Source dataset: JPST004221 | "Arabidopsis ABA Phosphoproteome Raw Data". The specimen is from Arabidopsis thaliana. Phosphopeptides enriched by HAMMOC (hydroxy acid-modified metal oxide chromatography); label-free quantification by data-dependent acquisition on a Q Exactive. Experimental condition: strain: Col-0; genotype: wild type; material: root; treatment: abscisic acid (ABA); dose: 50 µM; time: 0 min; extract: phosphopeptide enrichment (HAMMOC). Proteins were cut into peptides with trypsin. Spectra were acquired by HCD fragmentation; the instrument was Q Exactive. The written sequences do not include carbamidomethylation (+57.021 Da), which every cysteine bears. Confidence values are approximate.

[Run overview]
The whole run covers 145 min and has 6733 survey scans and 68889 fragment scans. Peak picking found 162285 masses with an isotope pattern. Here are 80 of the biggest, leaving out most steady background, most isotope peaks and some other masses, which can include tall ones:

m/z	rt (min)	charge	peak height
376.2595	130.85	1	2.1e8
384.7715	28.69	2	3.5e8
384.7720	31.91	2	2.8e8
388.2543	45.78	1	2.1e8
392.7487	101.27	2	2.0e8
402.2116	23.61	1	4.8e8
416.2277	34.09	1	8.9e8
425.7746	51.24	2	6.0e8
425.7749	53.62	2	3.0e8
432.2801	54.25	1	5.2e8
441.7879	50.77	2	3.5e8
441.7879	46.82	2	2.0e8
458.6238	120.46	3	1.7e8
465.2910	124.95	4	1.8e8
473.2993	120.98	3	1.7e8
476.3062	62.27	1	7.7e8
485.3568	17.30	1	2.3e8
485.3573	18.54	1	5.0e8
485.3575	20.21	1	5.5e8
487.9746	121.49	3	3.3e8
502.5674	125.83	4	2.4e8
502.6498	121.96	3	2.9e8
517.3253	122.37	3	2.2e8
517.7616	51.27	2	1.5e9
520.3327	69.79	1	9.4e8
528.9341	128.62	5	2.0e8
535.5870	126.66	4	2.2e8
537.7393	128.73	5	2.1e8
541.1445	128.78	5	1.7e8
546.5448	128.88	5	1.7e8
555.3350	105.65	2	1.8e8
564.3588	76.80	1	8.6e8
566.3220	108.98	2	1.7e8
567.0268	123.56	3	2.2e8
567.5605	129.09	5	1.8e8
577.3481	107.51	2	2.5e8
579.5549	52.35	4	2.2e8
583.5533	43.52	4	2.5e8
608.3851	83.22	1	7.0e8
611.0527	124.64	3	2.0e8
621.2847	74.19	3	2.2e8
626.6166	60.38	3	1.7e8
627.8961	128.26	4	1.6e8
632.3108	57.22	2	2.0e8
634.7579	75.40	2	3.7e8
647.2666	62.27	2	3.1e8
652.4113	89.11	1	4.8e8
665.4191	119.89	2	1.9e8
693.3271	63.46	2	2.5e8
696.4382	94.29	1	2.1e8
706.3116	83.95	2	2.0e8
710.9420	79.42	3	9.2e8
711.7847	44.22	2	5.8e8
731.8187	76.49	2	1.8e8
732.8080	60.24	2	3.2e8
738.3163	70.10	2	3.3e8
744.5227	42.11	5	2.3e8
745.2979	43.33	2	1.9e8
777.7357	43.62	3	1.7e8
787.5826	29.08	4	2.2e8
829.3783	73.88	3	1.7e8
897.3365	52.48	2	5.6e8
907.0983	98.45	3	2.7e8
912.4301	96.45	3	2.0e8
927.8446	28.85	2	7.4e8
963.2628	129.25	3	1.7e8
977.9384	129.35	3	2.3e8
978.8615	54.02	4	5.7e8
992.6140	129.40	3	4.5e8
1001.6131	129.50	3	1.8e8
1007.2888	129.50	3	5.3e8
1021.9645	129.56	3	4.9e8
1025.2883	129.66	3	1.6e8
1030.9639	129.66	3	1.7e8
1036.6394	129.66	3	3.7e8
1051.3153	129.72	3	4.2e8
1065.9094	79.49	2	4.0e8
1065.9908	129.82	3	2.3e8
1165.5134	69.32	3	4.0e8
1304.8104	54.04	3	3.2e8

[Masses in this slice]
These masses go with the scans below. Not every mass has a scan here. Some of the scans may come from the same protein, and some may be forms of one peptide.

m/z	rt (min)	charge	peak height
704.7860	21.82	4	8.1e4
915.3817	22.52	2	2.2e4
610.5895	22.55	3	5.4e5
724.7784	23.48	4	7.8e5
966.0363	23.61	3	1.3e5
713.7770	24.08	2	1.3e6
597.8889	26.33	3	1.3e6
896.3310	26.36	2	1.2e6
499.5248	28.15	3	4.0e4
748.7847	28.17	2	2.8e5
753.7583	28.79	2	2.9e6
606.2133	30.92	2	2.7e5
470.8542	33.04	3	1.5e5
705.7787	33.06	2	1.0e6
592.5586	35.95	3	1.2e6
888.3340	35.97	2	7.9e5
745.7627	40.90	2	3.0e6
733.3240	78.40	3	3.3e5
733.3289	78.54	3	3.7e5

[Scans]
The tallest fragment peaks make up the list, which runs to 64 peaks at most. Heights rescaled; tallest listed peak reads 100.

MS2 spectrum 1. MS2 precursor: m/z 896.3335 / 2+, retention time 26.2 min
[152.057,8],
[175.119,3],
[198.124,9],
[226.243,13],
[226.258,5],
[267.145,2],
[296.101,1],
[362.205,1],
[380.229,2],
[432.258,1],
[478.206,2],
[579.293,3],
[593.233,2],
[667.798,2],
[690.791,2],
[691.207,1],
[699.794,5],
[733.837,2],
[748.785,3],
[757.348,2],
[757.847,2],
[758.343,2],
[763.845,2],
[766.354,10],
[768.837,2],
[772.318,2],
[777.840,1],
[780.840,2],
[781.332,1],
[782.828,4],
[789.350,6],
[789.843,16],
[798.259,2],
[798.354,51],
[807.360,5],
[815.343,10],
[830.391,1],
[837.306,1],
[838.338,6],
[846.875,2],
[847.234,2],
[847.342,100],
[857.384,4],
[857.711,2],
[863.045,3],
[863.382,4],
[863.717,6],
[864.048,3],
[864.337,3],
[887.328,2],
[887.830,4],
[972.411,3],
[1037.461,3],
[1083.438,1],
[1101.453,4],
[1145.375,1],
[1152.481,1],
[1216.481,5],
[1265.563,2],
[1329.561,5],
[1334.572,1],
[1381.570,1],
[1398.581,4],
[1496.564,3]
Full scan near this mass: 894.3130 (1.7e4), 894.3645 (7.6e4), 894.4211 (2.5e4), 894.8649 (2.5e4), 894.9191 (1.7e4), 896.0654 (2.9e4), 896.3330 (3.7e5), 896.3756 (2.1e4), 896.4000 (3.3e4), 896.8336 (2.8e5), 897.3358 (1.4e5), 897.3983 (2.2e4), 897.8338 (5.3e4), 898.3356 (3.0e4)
Likeliest peptide: S[Phospho]KS[Phospho]LDEDYDM[Oxidation]KER
How sure: firm
Ions assigned:
175.119 → y1+
198.124 → b2-H3PO4+
296.101 → b2+
432.258 → y3+
478.206 → b4-H3PO4+
579.293 → y4+
593.233 → b5-H3PO4+
691.207 → b5+
699.794 → y11-H3PO4++
748.785 → y11++
763.845 → y12-H3PO4++
837.306 → b7-H3PO4+
847.342 → precursor-H3PO4++
857.384 → y6+
864.337 → precursor-CH4SO++
887.328 → precursor-H2O++
887.830 → precursor-H2O++ M+1
972.411 → y7+
1037.461 → y8-CH4SO+
1083.438 → y8-H2O+
1101.453 → y8+
1152.481 → y9-CH4SO+
1216.481 → y9+
1265.563 → y10-CH4SO+
1329.561 → y10+
1398.581 → y11-H3PO4+
1496.564 → y11+

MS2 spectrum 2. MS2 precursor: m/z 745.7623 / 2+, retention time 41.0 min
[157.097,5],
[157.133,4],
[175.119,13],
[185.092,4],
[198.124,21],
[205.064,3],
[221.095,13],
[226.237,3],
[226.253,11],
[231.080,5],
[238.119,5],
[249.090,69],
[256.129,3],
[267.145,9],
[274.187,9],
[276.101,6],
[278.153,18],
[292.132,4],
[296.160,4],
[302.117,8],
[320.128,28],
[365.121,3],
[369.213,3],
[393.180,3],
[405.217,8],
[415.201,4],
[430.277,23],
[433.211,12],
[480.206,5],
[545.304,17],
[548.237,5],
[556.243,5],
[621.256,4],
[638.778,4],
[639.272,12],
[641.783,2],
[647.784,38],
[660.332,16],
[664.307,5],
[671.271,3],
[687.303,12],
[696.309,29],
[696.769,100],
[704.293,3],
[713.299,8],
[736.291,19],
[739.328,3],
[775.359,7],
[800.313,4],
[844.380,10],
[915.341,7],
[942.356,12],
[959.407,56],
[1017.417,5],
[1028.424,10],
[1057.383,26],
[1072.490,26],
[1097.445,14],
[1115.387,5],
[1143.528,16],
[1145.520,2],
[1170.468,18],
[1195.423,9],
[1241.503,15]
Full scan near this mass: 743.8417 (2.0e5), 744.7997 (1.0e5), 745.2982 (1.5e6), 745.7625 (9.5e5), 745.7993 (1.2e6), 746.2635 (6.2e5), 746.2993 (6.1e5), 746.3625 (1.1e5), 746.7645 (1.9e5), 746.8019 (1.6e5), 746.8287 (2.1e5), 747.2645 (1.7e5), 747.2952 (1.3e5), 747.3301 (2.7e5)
Against scan 1, this peptide measures about 301.14 Da lighter. Moved by the same mass: that scan's y4+ to 278.153 (y2+ here), y6+ to 556.243 (y4+ here), y7+ to 671.271 (y5+ here), y8+ to 800.313 (y6+ here), y9+ to 915.341 (y7+ here).
Likeliest peptide: S[Phospho]KS[Phospho]LDEDYDMK
How sure: firm
Ions assigned:
198.124 → b2-H3PO4+
278.153 → y2+
365.121 → b3-H3PO4+
393.180 → y3+
556.243 → y4+
671.271 → y5+
696.769 → precursor-H3PO4++
800.313 → y6+
915.341 → y7+
1028.424 → y8+
1097.445 → y9-H3PO4+
1115.387 → b9-H3PO4+
1195.423 → y9+

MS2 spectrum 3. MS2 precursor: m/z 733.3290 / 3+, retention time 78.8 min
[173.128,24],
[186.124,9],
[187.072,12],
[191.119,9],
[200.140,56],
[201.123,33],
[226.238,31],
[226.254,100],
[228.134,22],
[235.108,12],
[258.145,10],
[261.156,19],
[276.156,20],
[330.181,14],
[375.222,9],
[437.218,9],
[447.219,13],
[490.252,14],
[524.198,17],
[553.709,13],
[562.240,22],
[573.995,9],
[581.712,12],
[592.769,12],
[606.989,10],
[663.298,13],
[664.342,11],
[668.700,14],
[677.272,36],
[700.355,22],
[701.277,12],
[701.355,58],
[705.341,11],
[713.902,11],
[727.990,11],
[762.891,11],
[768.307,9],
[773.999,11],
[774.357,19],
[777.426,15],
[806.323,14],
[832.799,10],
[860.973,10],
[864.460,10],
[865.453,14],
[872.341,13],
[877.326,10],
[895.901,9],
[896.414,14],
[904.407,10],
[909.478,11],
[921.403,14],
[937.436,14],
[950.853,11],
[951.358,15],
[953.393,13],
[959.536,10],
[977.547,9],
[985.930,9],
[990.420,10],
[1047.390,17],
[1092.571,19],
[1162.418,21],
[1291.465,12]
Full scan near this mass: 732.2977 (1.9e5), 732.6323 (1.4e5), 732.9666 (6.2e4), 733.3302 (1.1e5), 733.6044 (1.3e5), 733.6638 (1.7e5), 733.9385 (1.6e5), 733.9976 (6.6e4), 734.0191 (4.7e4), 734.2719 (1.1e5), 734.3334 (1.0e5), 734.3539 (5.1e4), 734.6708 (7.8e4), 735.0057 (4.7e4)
Likeliest peptide: NLEGHLLSLDSM[Oxidation]S[Phospho]SQDVEK
How sure: good
Next best: NLEGHLLSLDSM[Oxidation]SS[Phospho]QDVEK [speculative]
Ions assigned (top candidate):
200.140 → a2+
228.134 → b2+
258.145 → y2-H2O+
276.156 → y2+
375.222 → y3+
437.218 → internal LEGH
490.252 → y4+
553.709 → y9++
664.342 → b6+
705.341 → y6+
774.357 → y7-H3PO4+
777.426 → b7+
864.460 → b8+
872.341 → y7+
921.403 → y16++
953.393 → b17-NH3++
959.536 → b9-H2O+
977.547 → b9+
985.930 → y17++
1092.571 → b10+

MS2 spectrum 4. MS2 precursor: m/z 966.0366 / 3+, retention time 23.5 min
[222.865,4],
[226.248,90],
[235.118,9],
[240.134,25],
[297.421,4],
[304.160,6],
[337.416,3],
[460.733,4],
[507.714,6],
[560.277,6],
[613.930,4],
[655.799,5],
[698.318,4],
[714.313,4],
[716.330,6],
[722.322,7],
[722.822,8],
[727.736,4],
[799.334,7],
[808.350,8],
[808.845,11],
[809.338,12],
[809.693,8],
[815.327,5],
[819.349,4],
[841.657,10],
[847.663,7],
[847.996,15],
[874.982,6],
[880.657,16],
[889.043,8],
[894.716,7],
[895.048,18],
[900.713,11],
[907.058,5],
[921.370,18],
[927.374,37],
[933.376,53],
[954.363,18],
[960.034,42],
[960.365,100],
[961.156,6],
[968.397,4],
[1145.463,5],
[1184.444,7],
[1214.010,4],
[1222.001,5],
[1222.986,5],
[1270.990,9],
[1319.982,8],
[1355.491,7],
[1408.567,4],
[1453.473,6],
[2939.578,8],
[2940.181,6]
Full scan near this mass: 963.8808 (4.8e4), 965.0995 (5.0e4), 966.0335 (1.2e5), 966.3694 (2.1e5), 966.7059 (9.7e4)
Likeliest peptide: EKPHSDYEKVDDGDANS[Phospho]DSS[Phospho]QQER
How sure: tentative
Next best: EKPHSDYEKVDDGDANS[Phospho]DS[Phospho]SQQER [speculative]
Ions assigned (top candidate):
235.118 → internal PH
240.134 → b2-H2O+
304.160 → y2+
560.277 → y4+
655.799 → b11-H2O++
716.330 → y6-H3PO4+
722.322 → b12++
722.822 → b12++ M+1
799.334 → b14-H2O++
808.350 → b14++
808.845 → b14++ M+1
933.376 → precursor-H3PO4+++
960.034 → precursor-H2O+++
960.365 → precursor-NH3+++
968.397 → b8-H2O+
1270.990 → y22-H3PO4++
1319.982 → y22++
1355.491 → y12-H3PO4+
1453.473 → y12+

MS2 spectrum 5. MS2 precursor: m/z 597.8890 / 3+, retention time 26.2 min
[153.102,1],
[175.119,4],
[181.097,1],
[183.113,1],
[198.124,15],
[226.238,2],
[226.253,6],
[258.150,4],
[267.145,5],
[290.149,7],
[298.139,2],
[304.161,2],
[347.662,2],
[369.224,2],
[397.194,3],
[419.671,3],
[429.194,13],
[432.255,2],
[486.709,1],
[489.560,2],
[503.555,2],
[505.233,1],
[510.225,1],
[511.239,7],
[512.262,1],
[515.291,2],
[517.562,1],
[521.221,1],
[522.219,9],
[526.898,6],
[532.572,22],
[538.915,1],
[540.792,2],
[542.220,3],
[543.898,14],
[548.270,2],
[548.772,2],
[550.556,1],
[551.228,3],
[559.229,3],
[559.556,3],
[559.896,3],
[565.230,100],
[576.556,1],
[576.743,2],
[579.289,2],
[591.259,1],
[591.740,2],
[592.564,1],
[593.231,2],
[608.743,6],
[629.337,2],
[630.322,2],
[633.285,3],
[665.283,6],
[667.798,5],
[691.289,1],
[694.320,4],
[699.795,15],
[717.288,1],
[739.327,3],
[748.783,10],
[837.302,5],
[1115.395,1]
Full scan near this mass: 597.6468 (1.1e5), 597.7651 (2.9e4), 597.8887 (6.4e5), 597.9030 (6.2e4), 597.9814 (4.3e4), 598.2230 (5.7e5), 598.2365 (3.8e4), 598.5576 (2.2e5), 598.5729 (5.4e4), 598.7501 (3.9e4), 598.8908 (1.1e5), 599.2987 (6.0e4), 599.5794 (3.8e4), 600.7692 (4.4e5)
Same neutral mass as scan 1, in a different charge state and at about the same time. The peaks in common include that scan's y1+, y3+, y4+ and y11++.
Likeliest peptide: S[Phospho]KS[Phospho]LDEDYDM[Oxidation]KER
How sure: firm
Ions assigned:
175.119 → y1+
198.124 → b2-H3PO4+
258.150 → y4-CH4SO++
290.149 → y4++
304.161 → y2+
347.662 → y5++
397.194 → y6-CH4SO++
429.194 → y6++
432.255 → y3+
486.709 → y7++
515.291 → y4-CH4SO+
542.220 → y8-H2O++
551.228 → y8++
565.230 → precursor-H3PO4+++
576.556 → precursor-CH4SO+++
576.743 → y9-CH4SO++
579.289 → y4+
593.231 → b5-H3PO4+
608.743 → y9++
630.322 → y5-CH4SO+
633.285 → y10-CH4SO++
665.283 → y10++
694.320 → y5+
699.795 → y11-H3PO4++
748.783 → y11++
837.302 → b7-H3PO4+
1115.395 → b9-H3PO4+

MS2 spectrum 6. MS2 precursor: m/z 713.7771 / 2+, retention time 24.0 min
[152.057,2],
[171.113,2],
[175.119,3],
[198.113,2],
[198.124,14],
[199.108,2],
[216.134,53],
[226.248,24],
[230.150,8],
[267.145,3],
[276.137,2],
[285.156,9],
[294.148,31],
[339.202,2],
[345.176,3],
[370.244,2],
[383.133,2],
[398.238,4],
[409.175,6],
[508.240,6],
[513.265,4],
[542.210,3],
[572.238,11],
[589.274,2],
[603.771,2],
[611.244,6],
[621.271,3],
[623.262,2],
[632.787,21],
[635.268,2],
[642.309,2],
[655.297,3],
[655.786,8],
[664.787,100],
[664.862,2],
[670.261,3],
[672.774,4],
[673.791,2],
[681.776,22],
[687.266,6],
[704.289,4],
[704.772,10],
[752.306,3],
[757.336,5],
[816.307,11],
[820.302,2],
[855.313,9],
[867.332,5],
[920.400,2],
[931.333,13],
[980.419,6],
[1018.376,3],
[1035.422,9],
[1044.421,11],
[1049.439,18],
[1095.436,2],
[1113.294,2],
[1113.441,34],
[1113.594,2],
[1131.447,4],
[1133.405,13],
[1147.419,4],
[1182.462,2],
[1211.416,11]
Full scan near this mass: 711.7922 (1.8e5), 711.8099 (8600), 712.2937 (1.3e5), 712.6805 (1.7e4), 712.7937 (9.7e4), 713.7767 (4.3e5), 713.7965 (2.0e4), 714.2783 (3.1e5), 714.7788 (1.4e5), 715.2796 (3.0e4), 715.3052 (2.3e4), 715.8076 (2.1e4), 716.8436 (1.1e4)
Likeliest peptide: SKS[Phospho]LDEDYDM[Oxidation]K
How sure: firm
Ions assigned:
198.124 → b2-H2O+
199.108 → b2-NH3+
216.134 → b2+
230.150 → y2-CH4SO+
276.137 → y2-H2O+
285.156 → b3-H3PO4+
294.148 → y2+
345.176 → y3-CH4SO+
383.133 → b3+
398.238 → b4-H3PO4+
409.175 → y3+
508.240 → y4-CH4SO+
513.265 → b5-H3PO4+
572.238 → y4+
611.244 → b5+
621.271 → y10-H3PO4++
623.262 → y5-CH4SO+
642.309 → b6-H3PO4+
664.787 → precursor-H3PO4++
670.261 → y10++
681.776 → precursor-CH4SO++
687.266 → y5+
704.772 → precursor-H2O++
752.306 → y6-CH4SO+
757.336 → b7-H3PO4+
816.307 → y6+
855.313 → b7+
867.332 → y7-CH4SO+
920.400 → b8-H3PO4+
931.333 → y7+
980.419 → y8-CH4SO+
1018.376 → b8+
1035.422 → b9-H3PO4+
1044.421 → y8+
1113.441 → y9-H3PO4+
1133.405 → b9+
1147.419 → y9-CH4SO+
1182.462 → b10-H3PO4+
1211.416 → y9+

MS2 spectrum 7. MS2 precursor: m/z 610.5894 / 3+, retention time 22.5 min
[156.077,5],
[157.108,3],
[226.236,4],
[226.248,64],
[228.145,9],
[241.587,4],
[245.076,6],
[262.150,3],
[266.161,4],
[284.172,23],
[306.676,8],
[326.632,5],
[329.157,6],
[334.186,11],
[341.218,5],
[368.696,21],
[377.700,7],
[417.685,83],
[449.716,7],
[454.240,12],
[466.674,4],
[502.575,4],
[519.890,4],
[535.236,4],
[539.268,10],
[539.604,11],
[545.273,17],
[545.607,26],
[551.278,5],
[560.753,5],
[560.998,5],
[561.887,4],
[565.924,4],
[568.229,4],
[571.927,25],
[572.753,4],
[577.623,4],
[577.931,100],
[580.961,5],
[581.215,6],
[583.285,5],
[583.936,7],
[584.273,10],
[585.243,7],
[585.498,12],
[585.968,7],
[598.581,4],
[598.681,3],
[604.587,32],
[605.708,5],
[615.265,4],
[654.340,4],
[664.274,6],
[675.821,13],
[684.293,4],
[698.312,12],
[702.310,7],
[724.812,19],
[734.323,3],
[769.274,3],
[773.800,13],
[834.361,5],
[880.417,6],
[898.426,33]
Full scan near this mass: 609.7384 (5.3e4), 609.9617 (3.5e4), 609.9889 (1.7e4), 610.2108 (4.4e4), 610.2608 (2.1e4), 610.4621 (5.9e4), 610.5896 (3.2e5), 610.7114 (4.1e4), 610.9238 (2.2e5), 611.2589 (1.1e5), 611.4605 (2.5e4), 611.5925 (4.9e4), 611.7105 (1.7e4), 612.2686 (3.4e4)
Likeliest peptide: RGDRS[Phospho]LS[Phospho]PVSSEDHK
How sure: firm
Ions assigned:
156.077 → b3-H2O++
245.076 → internal ED
266.161 → y2-H2O+
284.172 → y2+
326.632 → b5++
329.157 → b3+
334.186 → b6-H3PO4++
417.685 → b7-H3PO4++
449.716 → y8++
466.674 → b7++
577.931 → precursor-H3PO4+++
604.587 → precursor-H2O+++
615.265 → internal PVSSED
684.293 → y6-H2O+
702.310 → y6+
724.812 → b13-H3PO4++
773.800 → b13++
834.361 → b7-H3PO4+
880.417 → y8-H2O+
898.426 → y8+

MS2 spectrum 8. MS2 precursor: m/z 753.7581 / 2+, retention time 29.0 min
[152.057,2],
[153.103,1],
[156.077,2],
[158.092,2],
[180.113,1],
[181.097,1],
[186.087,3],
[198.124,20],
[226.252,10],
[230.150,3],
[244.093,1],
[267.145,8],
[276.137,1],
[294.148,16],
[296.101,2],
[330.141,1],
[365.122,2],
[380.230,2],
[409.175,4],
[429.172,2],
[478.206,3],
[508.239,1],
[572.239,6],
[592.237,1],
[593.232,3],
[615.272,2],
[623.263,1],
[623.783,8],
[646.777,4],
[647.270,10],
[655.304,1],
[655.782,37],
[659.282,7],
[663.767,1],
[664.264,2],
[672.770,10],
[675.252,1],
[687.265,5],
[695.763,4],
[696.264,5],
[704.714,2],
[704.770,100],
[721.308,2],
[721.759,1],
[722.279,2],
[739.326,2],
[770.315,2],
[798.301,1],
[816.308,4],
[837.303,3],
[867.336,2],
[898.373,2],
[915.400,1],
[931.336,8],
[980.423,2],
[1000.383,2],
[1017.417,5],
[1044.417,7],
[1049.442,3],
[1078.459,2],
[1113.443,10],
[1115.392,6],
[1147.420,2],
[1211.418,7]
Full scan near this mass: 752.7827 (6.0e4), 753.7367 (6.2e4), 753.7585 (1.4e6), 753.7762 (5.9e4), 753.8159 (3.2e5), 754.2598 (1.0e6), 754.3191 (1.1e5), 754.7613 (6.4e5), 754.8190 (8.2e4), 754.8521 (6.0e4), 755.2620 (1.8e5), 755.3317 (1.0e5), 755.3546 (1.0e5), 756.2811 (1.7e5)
Compared with scan 6, the neutral mass is about 79.96 Da heavier. Shared peaks include that scan's y2+, y3+, y4+, y5+, y6+, y7+, y8+ and y9+. Shifted by that mass: that scan's b2+ to 296.101.
Likeliest peptide: S[Phospho]KS[Phospho]LDEDYDM[Oxidation]K
How sure: firm
Ions assigned:
198.124 → b2-H3PO4+
230.150 → y2-CH4SO+
276.137 → y2-H2O+
294.148 → y2+
296.101 → b2+
365.122 → b3-H3PO4+
409.175 → y3+
478.206 → b4-H3PO4+
508.239 → y4-CH4SO+
572.239 → y4+
593.232 → b5-H3PO4+
623.263 → y5-CH4SO+
687.265 → y5+
704.770 → precursor-H3PO4++
721.759 → precursor-CH4SO++
722.279 → b6-H3PO4+
798.301 → y6-H2O+
816.308 → y6+
837.303 → b7-H3PO4+
867.336 → y7-CH4SO+
931.336 → y7+
980.423 → y8-CH4SO+
1044.417 → y8+
1113.443 → y9-H3PO4+
1115.392 → b9-H3PO4+
1147.420 → y9-CH4SO+
1211.418 → y9+

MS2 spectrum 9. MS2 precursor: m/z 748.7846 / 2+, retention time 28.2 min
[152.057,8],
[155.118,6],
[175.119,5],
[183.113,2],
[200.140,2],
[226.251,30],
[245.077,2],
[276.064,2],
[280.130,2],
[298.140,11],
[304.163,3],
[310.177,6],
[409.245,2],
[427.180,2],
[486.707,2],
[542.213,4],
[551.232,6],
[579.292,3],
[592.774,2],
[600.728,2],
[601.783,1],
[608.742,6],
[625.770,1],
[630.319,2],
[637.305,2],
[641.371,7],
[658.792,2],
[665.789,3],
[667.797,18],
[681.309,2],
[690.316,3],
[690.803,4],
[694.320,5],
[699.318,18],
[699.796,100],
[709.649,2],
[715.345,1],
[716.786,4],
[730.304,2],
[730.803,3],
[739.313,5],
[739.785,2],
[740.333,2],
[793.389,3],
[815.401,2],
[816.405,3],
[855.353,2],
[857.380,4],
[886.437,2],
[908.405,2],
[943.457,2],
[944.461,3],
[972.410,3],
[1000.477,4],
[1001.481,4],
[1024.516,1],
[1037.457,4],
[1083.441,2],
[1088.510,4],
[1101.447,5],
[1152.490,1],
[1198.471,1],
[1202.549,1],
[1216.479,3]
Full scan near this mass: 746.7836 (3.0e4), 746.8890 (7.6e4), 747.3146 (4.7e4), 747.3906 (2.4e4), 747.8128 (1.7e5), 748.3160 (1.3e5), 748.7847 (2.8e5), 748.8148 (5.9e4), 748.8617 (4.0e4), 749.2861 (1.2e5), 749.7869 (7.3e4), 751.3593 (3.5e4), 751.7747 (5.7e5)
Against scan 5, the neutral mass is about 295.09 Da lighter. The peaks in common include that scan's y1+, y2+, y4+, y5+, y7++, y8++ and y9++.
Likeliest peptide: S[Phospho]LDEDYDM[Oxidation]KER
How sure: firm
Ions assigned:
175.119 → y1+
183.113 → b2-H3PO4+
245.077 → internal DE
298.140 → b3-H3PO4+
304.163 → y2+
427.180 → b4-H3PO4+
486.707 → y7++
542.213 → b5-H3PO4+
551.232 → y8++
579.292 → y4+
608.742 → y9++
630.319 → y5-CH4SO+
694.320 → y5+
699.796 → precursor-H3PO4++
716.786 → precursor-CH4SO++
739.785 → precursor-H2O++
793.389 → y6-CH4SO+
857.380 → y6+
972.410 → y7+
1037.457 → y8-CH4SO+
1083.441 → y8-H2O+
1101.447 → y8+
1198.471 → y9-H2O+
1216.479 → y9+

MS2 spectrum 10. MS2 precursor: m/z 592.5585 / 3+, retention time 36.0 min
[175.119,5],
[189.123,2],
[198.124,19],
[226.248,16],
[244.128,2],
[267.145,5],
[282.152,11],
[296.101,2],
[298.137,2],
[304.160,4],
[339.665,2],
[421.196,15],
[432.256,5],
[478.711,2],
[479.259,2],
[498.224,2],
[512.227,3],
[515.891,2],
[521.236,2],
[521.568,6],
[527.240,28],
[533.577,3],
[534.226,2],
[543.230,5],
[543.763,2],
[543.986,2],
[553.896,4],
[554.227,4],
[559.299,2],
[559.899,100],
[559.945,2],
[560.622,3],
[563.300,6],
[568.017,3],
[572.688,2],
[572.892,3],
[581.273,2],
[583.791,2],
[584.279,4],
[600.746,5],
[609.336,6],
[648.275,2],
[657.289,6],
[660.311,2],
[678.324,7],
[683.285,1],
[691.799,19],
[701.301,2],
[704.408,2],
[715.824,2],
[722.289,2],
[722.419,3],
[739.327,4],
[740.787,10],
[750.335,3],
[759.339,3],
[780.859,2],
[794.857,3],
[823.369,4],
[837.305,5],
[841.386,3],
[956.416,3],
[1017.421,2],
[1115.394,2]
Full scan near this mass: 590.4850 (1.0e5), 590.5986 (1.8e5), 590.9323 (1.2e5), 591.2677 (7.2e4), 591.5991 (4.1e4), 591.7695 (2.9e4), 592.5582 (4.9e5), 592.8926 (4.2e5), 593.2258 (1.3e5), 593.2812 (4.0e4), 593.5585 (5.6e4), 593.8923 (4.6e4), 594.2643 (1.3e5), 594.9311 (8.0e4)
Relative to scan 5, the neutral mass is about 15.99 Da lighter. Shared peaks include that scan's y1+, y2+ and y3+. Shifted by that mass, divided by the ion's charge: scan 5's y4+ to 563.300, y4++ to 282.152, y5+ to 678.324, y5++ to 339.665, y6++ to 421.196.
Likeliest peptide: S[Phospho]KS[Phospho]LDEDYDMKER
How sure: firm
Ions assigned:
175.119 → y1+
198.124 → b2-H3PO4+
282.152 → y4++
296.101 → b2+
304.160 → y2+
339.665 → y5++
421.196 → y6++
432.256 → y3+
478.711 → y7++
534.226 → y8-H2O++
543.230 → y8++
559.899 → precursor-H3PO4+++
563.300 → y4+
600.746 → y9++
657.289 → y10++
660.311 → y5-H2O+
678.324 → y5+
691.799 → y11-H3PO4++
740.787 → y11++
823.369 → y6-H2O+
837.305 → b7-H3PO4+
841.386 → y6+
956.416 → y7+
1115.394 → b9-H3PO4+

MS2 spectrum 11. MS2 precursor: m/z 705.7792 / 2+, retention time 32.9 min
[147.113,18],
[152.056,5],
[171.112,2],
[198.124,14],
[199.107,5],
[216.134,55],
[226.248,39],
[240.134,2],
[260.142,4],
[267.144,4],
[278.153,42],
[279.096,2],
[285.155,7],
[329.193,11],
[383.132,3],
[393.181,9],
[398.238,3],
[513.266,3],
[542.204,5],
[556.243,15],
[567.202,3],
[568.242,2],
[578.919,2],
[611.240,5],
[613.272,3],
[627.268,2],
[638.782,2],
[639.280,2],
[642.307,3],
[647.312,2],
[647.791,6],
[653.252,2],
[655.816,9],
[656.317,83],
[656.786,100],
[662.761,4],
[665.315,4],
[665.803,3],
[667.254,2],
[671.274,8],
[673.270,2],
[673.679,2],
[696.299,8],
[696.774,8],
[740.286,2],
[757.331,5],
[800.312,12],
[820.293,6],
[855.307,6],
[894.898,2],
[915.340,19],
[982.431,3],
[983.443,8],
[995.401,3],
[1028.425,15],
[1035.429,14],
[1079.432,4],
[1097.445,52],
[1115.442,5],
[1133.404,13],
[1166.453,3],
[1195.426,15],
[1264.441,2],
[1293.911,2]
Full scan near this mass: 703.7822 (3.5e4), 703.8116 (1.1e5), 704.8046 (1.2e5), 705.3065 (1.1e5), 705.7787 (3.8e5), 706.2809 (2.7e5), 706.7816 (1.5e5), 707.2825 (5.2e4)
Compared with scan 2, this peptide measures about 79.97 Da lighter. Shared peaks include scan 2's y2+, y3+, y4+, y5+, y6+, y7+, y8+ and y9+.
Likeliest peptide: SKS[Phospho]LDEDYDMK
How sure: firm
Ions assigned:
147.113 → y1+
198.124 → b2-H2O+
199.107 → b2-NH3+
216.134 → b2+
260.142 → y2-H2O+
278.153 → y2+
279.096 → internal DY
285.155 → b3-H3PO4+
383.132 → b3+
393.181 → y3+
398.238 → b4-H3PO4+
513.266 → b5-H3PO4+
556.243 → y4+
567.202 → b9++
611.240 → b5+
613.272 → y10-H3PO4++
642.307 → b6-H3PO4+
656.786 → precursor-H3PO4++
671.274 → y5+
696.774 → precursor-H2O++
740.286 → b6+
757.331 → b7-H3PO4+
800.312 → y6+
855.307 → b7+
915.340 → y7+
1028.425 → y8+
1035.429 → b9-H3PO4+
1097.445 → y9-H3PO4+
1133.404 → b9+
1195.426 → y9+
1264.441 → b10+

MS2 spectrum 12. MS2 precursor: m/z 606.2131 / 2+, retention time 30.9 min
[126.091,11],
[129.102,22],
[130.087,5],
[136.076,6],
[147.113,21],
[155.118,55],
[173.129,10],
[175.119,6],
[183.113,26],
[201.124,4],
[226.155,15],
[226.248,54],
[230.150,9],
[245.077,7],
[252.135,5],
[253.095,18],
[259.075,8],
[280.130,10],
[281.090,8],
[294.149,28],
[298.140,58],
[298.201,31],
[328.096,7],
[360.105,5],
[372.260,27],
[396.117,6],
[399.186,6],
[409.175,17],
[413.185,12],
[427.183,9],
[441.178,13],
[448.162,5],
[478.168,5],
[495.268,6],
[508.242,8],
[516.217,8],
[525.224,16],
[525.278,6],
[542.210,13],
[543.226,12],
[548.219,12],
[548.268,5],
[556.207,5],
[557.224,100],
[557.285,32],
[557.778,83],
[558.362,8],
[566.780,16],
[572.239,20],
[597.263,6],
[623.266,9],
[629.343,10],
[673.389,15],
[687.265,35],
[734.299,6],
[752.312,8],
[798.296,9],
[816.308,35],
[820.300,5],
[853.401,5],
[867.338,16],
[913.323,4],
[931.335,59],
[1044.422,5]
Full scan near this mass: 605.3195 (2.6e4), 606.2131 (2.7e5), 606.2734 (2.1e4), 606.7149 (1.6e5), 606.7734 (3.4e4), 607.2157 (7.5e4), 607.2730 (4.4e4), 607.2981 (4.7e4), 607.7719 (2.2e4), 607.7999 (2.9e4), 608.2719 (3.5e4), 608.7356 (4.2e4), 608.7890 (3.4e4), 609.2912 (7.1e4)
Against scan 6, this peptide measures about 215.13 Da lighter. Shared peaks include scan 6's y2+, y3+, y4+, y5+, y6+, y7+ and y8+. Moved by the same mass: scan 6's b5+ to 396.117 (b3+ here).
Likeliest peptide: S[Phospho]LDEDYDM[Oxidation]K
How sure: firm
Ions assigned:
129.102 → y1-H2O+
130.087 → y1-NH3+
136.076 → imm(Y)
147.113 → y1+
183.113 → b2-H3PO4+
230.150 → y2-CH4SO+
245.077 → internal DE
253.095 → a2+
281.090 → b2+
294.149 → y2+
298.140 → b3-H3PO4+
360.105 → internal DED
396.117 → b3+
409.175 → y3+
427.183 → b4-H3PO4+
508.242 → y4-CH4SO+
542.210 → b5-H3PO4+
557.224 → precursor-H3PO4++
572.239 → y4+
623.266 → y5-CH4SO+
687.265 → y5+
752.312 → y6-CH4SO+
798.296 → y6-H2O+
816.308 → y6+
820.300 → b7-H3PO4+
867.338 → y7-CH4SO+
913.323 → y7-H2O+
931.335 → y7+
1044.422 → y8+

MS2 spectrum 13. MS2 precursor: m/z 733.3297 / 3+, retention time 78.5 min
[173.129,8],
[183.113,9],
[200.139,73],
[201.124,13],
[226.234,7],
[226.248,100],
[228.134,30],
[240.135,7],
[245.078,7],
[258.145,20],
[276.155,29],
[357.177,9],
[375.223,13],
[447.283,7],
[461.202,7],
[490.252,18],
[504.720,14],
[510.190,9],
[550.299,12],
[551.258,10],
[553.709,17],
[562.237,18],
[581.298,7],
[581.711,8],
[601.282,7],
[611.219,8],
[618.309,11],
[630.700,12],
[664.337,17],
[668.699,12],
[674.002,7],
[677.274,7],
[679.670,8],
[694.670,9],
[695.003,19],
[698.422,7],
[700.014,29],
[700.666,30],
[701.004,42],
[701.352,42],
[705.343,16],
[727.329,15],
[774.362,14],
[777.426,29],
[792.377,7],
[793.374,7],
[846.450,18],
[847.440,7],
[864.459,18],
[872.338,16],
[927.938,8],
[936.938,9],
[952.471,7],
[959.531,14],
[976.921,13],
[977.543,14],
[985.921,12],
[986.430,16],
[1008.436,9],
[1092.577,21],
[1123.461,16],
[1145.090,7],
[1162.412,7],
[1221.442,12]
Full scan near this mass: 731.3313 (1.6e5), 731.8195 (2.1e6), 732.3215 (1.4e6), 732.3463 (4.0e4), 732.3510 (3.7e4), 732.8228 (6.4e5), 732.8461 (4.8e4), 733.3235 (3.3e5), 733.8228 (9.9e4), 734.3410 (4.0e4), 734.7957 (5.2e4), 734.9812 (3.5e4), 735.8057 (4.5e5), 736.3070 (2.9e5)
The same precursor as scan 3 and at about the same time. Recurring here: scan 3's b10+, y2+, y3+, y4+, y6+, y7+, y9++ and y17++.
Likeliest peptide: NLEGHLLSLDSM[Oxidation]S[Phospho]SQDVEK
How sure: fair
Next best: NLEGHLLSLDS[Phospho]M[Oxidation]SSQDVEK [speculative]
Ions assigned (top candidate):
173.129 → internal LS-CO
183.113 → internal LS-H2O
200.139 → a2+
201.124 → internal LS
228.134 → b2+
258.145 → y2-H2O+
276.155 → y2+
357.177 → b3+
375.223 → y3+
461.202 → y8-H3PO4++
490.252 → y4+
504.720 → y9-H3PO4++
510.190 → y8++
551.258 → b5+
553.709 → y9++
562.237 → y10-H3PO4++
581.298 → b11-H2O++
601.282 → y5-NH3+
611.219 → y10++
618.309 → y5+
664.337 → b6+
700.666 → precursor-H3PO4+++
701.004 → precursor-H3PO4+++ M+1
705.343 → y6+
727.329 → precursor-H2O+++
774.362 → y7-H3PO4+
777.426 → b7+
846.450 → b8-H2O+
847.440 → b8-NH3+
864.459 → b8+
872.338 → y7+
936.938 → y17-H3PO4++
959.531 → b9-H2O+
976.921 → y17-H2O++
977.543 → b9+
985.921 → y17++
986.430 → y17++ M+1
1008.436 → y9-H3PO4+
1092.577 → b10+
1123.461 → y10-H3PO4+
1221.442 → y10+

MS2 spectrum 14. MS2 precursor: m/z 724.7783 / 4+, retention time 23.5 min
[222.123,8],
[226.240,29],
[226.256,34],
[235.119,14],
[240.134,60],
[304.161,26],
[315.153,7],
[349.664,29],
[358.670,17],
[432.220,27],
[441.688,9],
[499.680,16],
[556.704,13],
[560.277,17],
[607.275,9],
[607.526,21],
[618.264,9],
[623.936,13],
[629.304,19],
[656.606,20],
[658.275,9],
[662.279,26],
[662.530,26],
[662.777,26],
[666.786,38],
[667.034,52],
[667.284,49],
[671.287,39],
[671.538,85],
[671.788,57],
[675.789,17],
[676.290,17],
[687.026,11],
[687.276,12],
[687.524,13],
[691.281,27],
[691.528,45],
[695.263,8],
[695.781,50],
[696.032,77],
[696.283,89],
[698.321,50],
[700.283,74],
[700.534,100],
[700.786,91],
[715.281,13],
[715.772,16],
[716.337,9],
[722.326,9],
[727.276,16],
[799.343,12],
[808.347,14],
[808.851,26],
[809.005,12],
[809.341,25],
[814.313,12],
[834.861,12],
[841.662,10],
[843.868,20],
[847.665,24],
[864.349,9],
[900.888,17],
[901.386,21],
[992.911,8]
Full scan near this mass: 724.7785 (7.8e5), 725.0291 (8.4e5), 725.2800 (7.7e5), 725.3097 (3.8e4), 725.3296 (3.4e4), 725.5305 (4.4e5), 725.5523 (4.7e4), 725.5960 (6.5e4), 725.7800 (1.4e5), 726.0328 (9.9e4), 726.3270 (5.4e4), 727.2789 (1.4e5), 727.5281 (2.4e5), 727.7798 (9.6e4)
Likeliest peptide: EKPHSDYEKVDDGDANS[Phospho]DSS[Phospho]QQER
How sure: good
Ions assigned:
240.134 → b2-H2O+
304.161 → y2+
315.153 → y5-H3PO4++
358.670 → y6-H3PO4++
432.220 → y3+
499.680 → y8-H3PO4++
556.704 → y9-H3PO4++
560.277 → y4+
629.304 → y5-H3PO4+
700.283 → precursor-H3PO4++++
700.534 → precursor-H3PO4++++ M+1
700.786 → precursor-H3PO4++++ M+2
716.337 → y6-H3PO4+
722.326 → b12++
727.276 → y5+
799.343 → b14-H2O++
808.347 → b14++
808.851 → b14++ M+1
814.313 → y6+
834.861 → b15-H2O++
843.868 → b15++
900.888 → b16++
901.386 → b16++ M+1
992.911 → b18-H3PO4++

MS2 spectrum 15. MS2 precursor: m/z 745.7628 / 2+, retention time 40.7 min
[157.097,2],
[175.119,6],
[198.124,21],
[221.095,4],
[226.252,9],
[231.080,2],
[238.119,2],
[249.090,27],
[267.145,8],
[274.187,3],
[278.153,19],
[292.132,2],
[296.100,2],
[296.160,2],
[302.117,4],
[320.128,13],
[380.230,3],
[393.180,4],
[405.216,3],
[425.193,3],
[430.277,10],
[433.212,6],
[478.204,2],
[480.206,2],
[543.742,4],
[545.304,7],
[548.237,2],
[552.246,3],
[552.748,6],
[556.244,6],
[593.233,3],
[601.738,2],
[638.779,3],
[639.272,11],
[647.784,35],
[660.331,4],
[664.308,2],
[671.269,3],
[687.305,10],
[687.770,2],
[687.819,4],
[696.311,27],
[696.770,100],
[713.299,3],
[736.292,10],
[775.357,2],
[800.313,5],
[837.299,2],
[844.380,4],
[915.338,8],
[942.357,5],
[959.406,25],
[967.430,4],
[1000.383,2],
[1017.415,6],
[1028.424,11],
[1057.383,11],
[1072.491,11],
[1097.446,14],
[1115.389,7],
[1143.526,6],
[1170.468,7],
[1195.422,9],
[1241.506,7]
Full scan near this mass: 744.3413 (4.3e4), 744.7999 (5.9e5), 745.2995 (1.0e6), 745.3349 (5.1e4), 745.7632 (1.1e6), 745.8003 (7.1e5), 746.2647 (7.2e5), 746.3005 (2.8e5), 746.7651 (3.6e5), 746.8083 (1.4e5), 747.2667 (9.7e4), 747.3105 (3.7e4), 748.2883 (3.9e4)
Same precursor as scan 2 and at about the same time. Recurring here: that scan's y2+, y3+, y4+, y5+, y6+, y7+, y8+ and y9+.
Likeliest peptide: S[Phospho]KS[Phospho]LDEDYDMK
How sure: firm
Ions assigned:
198.124 → b2-H3PO4+
278.153 → y2+
296.100 → b2+
393.180 → y3+
478.204 → b4-H3PO4+
556.244 → y4+
593.233 → b5-H3PO4+
671.269 → y5+
696.770 → precursor-H3PO4++
800.313 → y6+
837.299 → b7-H3PO4+
915.338 → y7+
1028.424 → y8+
1097.446 → y9-H3PO4+
1115.389 → b9-H3PO4+
1195.422 → y9+

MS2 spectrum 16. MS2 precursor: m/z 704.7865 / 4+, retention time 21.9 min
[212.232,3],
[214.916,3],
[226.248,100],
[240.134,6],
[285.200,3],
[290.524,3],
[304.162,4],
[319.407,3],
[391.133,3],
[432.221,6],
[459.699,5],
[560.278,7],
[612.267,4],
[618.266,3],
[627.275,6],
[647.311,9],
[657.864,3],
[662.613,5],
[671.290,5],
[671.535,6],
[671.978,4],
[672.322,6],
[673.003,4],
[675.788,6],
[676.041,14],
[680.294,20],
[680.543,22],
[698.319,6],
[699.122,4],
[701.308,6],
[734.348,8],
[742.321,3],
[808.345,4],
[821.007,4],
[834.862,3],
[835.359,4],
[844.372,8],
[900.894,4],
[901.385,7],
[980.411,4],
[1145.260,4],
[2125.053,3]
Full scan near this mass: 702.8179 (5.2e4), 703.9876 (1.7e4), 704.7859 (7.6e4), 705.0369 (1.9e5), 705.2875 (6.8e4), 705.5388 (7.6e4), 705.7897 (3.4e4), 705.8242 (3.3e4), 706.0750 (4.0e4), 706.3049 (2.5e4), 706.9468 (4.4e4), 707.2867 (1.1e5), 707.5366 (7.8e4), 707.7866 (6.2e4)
Compared with scan 14, this peptide measures about 79.97 Da lighter. The peaks in common include scan 14's b14++, b16++, y2+, y3+ and y4+. Moved by the same mass: scan 14's y5+ to 647.311, y6+ to 734.348.
Likeliest peptide: EKPHSDYEKVDDGDANS[Phospho]DSSQQER
How sure: fair
Next best: EKPHS[Phospho]DYEKVDDGDANSDSSQQER [speculative]
Ions assigned (top candidate):
240.134 → b2-H2O+
304.162 → y2+
432.221 → y3+
459.699 → y8-H3PO4++
560.278 → y4+
647.311 → y5+
680.294 → precursor-H3PO4++++
680.543 → precursor-H3PO4++++ M+1
734.348 → y6+
742.321 → b13-NH3++
808.345 → b14++
834.862 → b15-H2O++
835.359 → b15-NH3++
900.894 → b16++

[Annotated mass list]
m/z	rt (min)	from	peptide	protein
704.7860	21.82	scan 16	EKPHSDYEKVDDGDANS[Phospho]DSSQQER (site uncertain)	hypothetical protein (A0A7G2ESJ9)
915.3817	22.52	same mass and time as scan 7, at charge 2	RGDRS[Phospho]LS[Phospho]PVSSEDHK	hypothetical protein (A0A7G2ESJ9)
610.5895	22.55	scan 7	RGDRS[Phospho]LS[Phospho]PVSSEDHK	hypothetical protein (A0A7G2ESJ9)
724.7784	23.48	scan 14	EKPHSDYEKVDDGDANS[Phospho]DSS[Phospho]QQER	hypothetical protein (A0A7G2ESJ9)
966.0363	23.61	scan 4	EKPHSDYEKVDDGDANS[Phospho]DSS[Phospho]QQER (only a guess)	hypothetical protein (A0A7G2ESJ9), if the peptide is right
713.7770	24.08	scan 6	SKS[Phospho]LDEDYDM[Oxidation]K	hypothetical protein (A0A7G2ESJ9)
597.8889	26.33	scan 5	S[Phospho]KS[Phospho]LDEDYDM[Oxidation]KER	hypothetical protein (A0A7G2ESJ9)
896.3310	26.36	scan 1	S[Phospho]KS[Phospho]LDEDYDM[Oxidation]KER	hypothetical protein (A0A7G2ESJ9)
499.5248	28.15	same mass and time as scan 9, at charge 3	S[Phospho]LDEDYDM[Oxidation]KER	hypothetical protein (A0A7G2ESJ9)
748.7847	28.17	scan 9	S[Phospho]LDEDYDM[Oxidation]KER	hypothetical protein (A0A7G2ESJ9)
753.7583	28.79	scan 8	S[Phospho]KS[Phospho]LDEDYDM[Oxidation]K	hypothetical protein (A0A7G2ESJ9)
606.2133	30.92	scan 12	S[Phospho]LDEDYDM[Oxidation]K	hypothetical protein (A0A7G2ESJ9)
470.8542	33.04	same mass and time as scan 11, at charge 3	SKS[Phospho]LDEDYDMK	hypothetical protein (A0A7G2ESJ9)
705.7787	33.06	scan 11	SKS[Phospho]LDEDYDMK	hypothetical protein (A0A7G2ESJ9)
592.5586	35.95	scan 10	S[Phospho]KS[Phospho]LDEDYDMKER	hypothetical protein (A0A7G2ESJ9)
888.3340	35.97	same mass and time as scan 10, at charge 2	S[Phospho]KS[Phospho]LDEDYDMKER	hypothetical protein (A0A7G2ESJ9)
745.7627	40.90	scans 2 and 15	S[Phospho]KS[Phospho]LDEDYDMK	hypothetical protein (A0A7G2ESJ9)
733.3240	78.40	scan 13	NLEGHLLSLDSM[Oxidation]S[Phospho]SQDVEK (site uncertain)	hypothetical protein (A0A7G2ESJ9)
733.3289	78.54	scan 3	NLEGHLLSLDSM[Oxidation]S[Phospho]SQDVEK (site uncertain)	hypothetical protein (A0A7G2ESJ9)

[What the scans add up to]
- Scans 1, 2, 3, 5, 6, 7, 8, 9, 10, 11, 12, 13, 14, 15 and 16: 7 peptides of hypothetical protein (AT9943_LOCUS11890, A0A7G2ESJ9). These scans cover residues 1146-1158, 1286-1300 and 1313-1355 of its 1388 residues. Scan 4 may belong here too.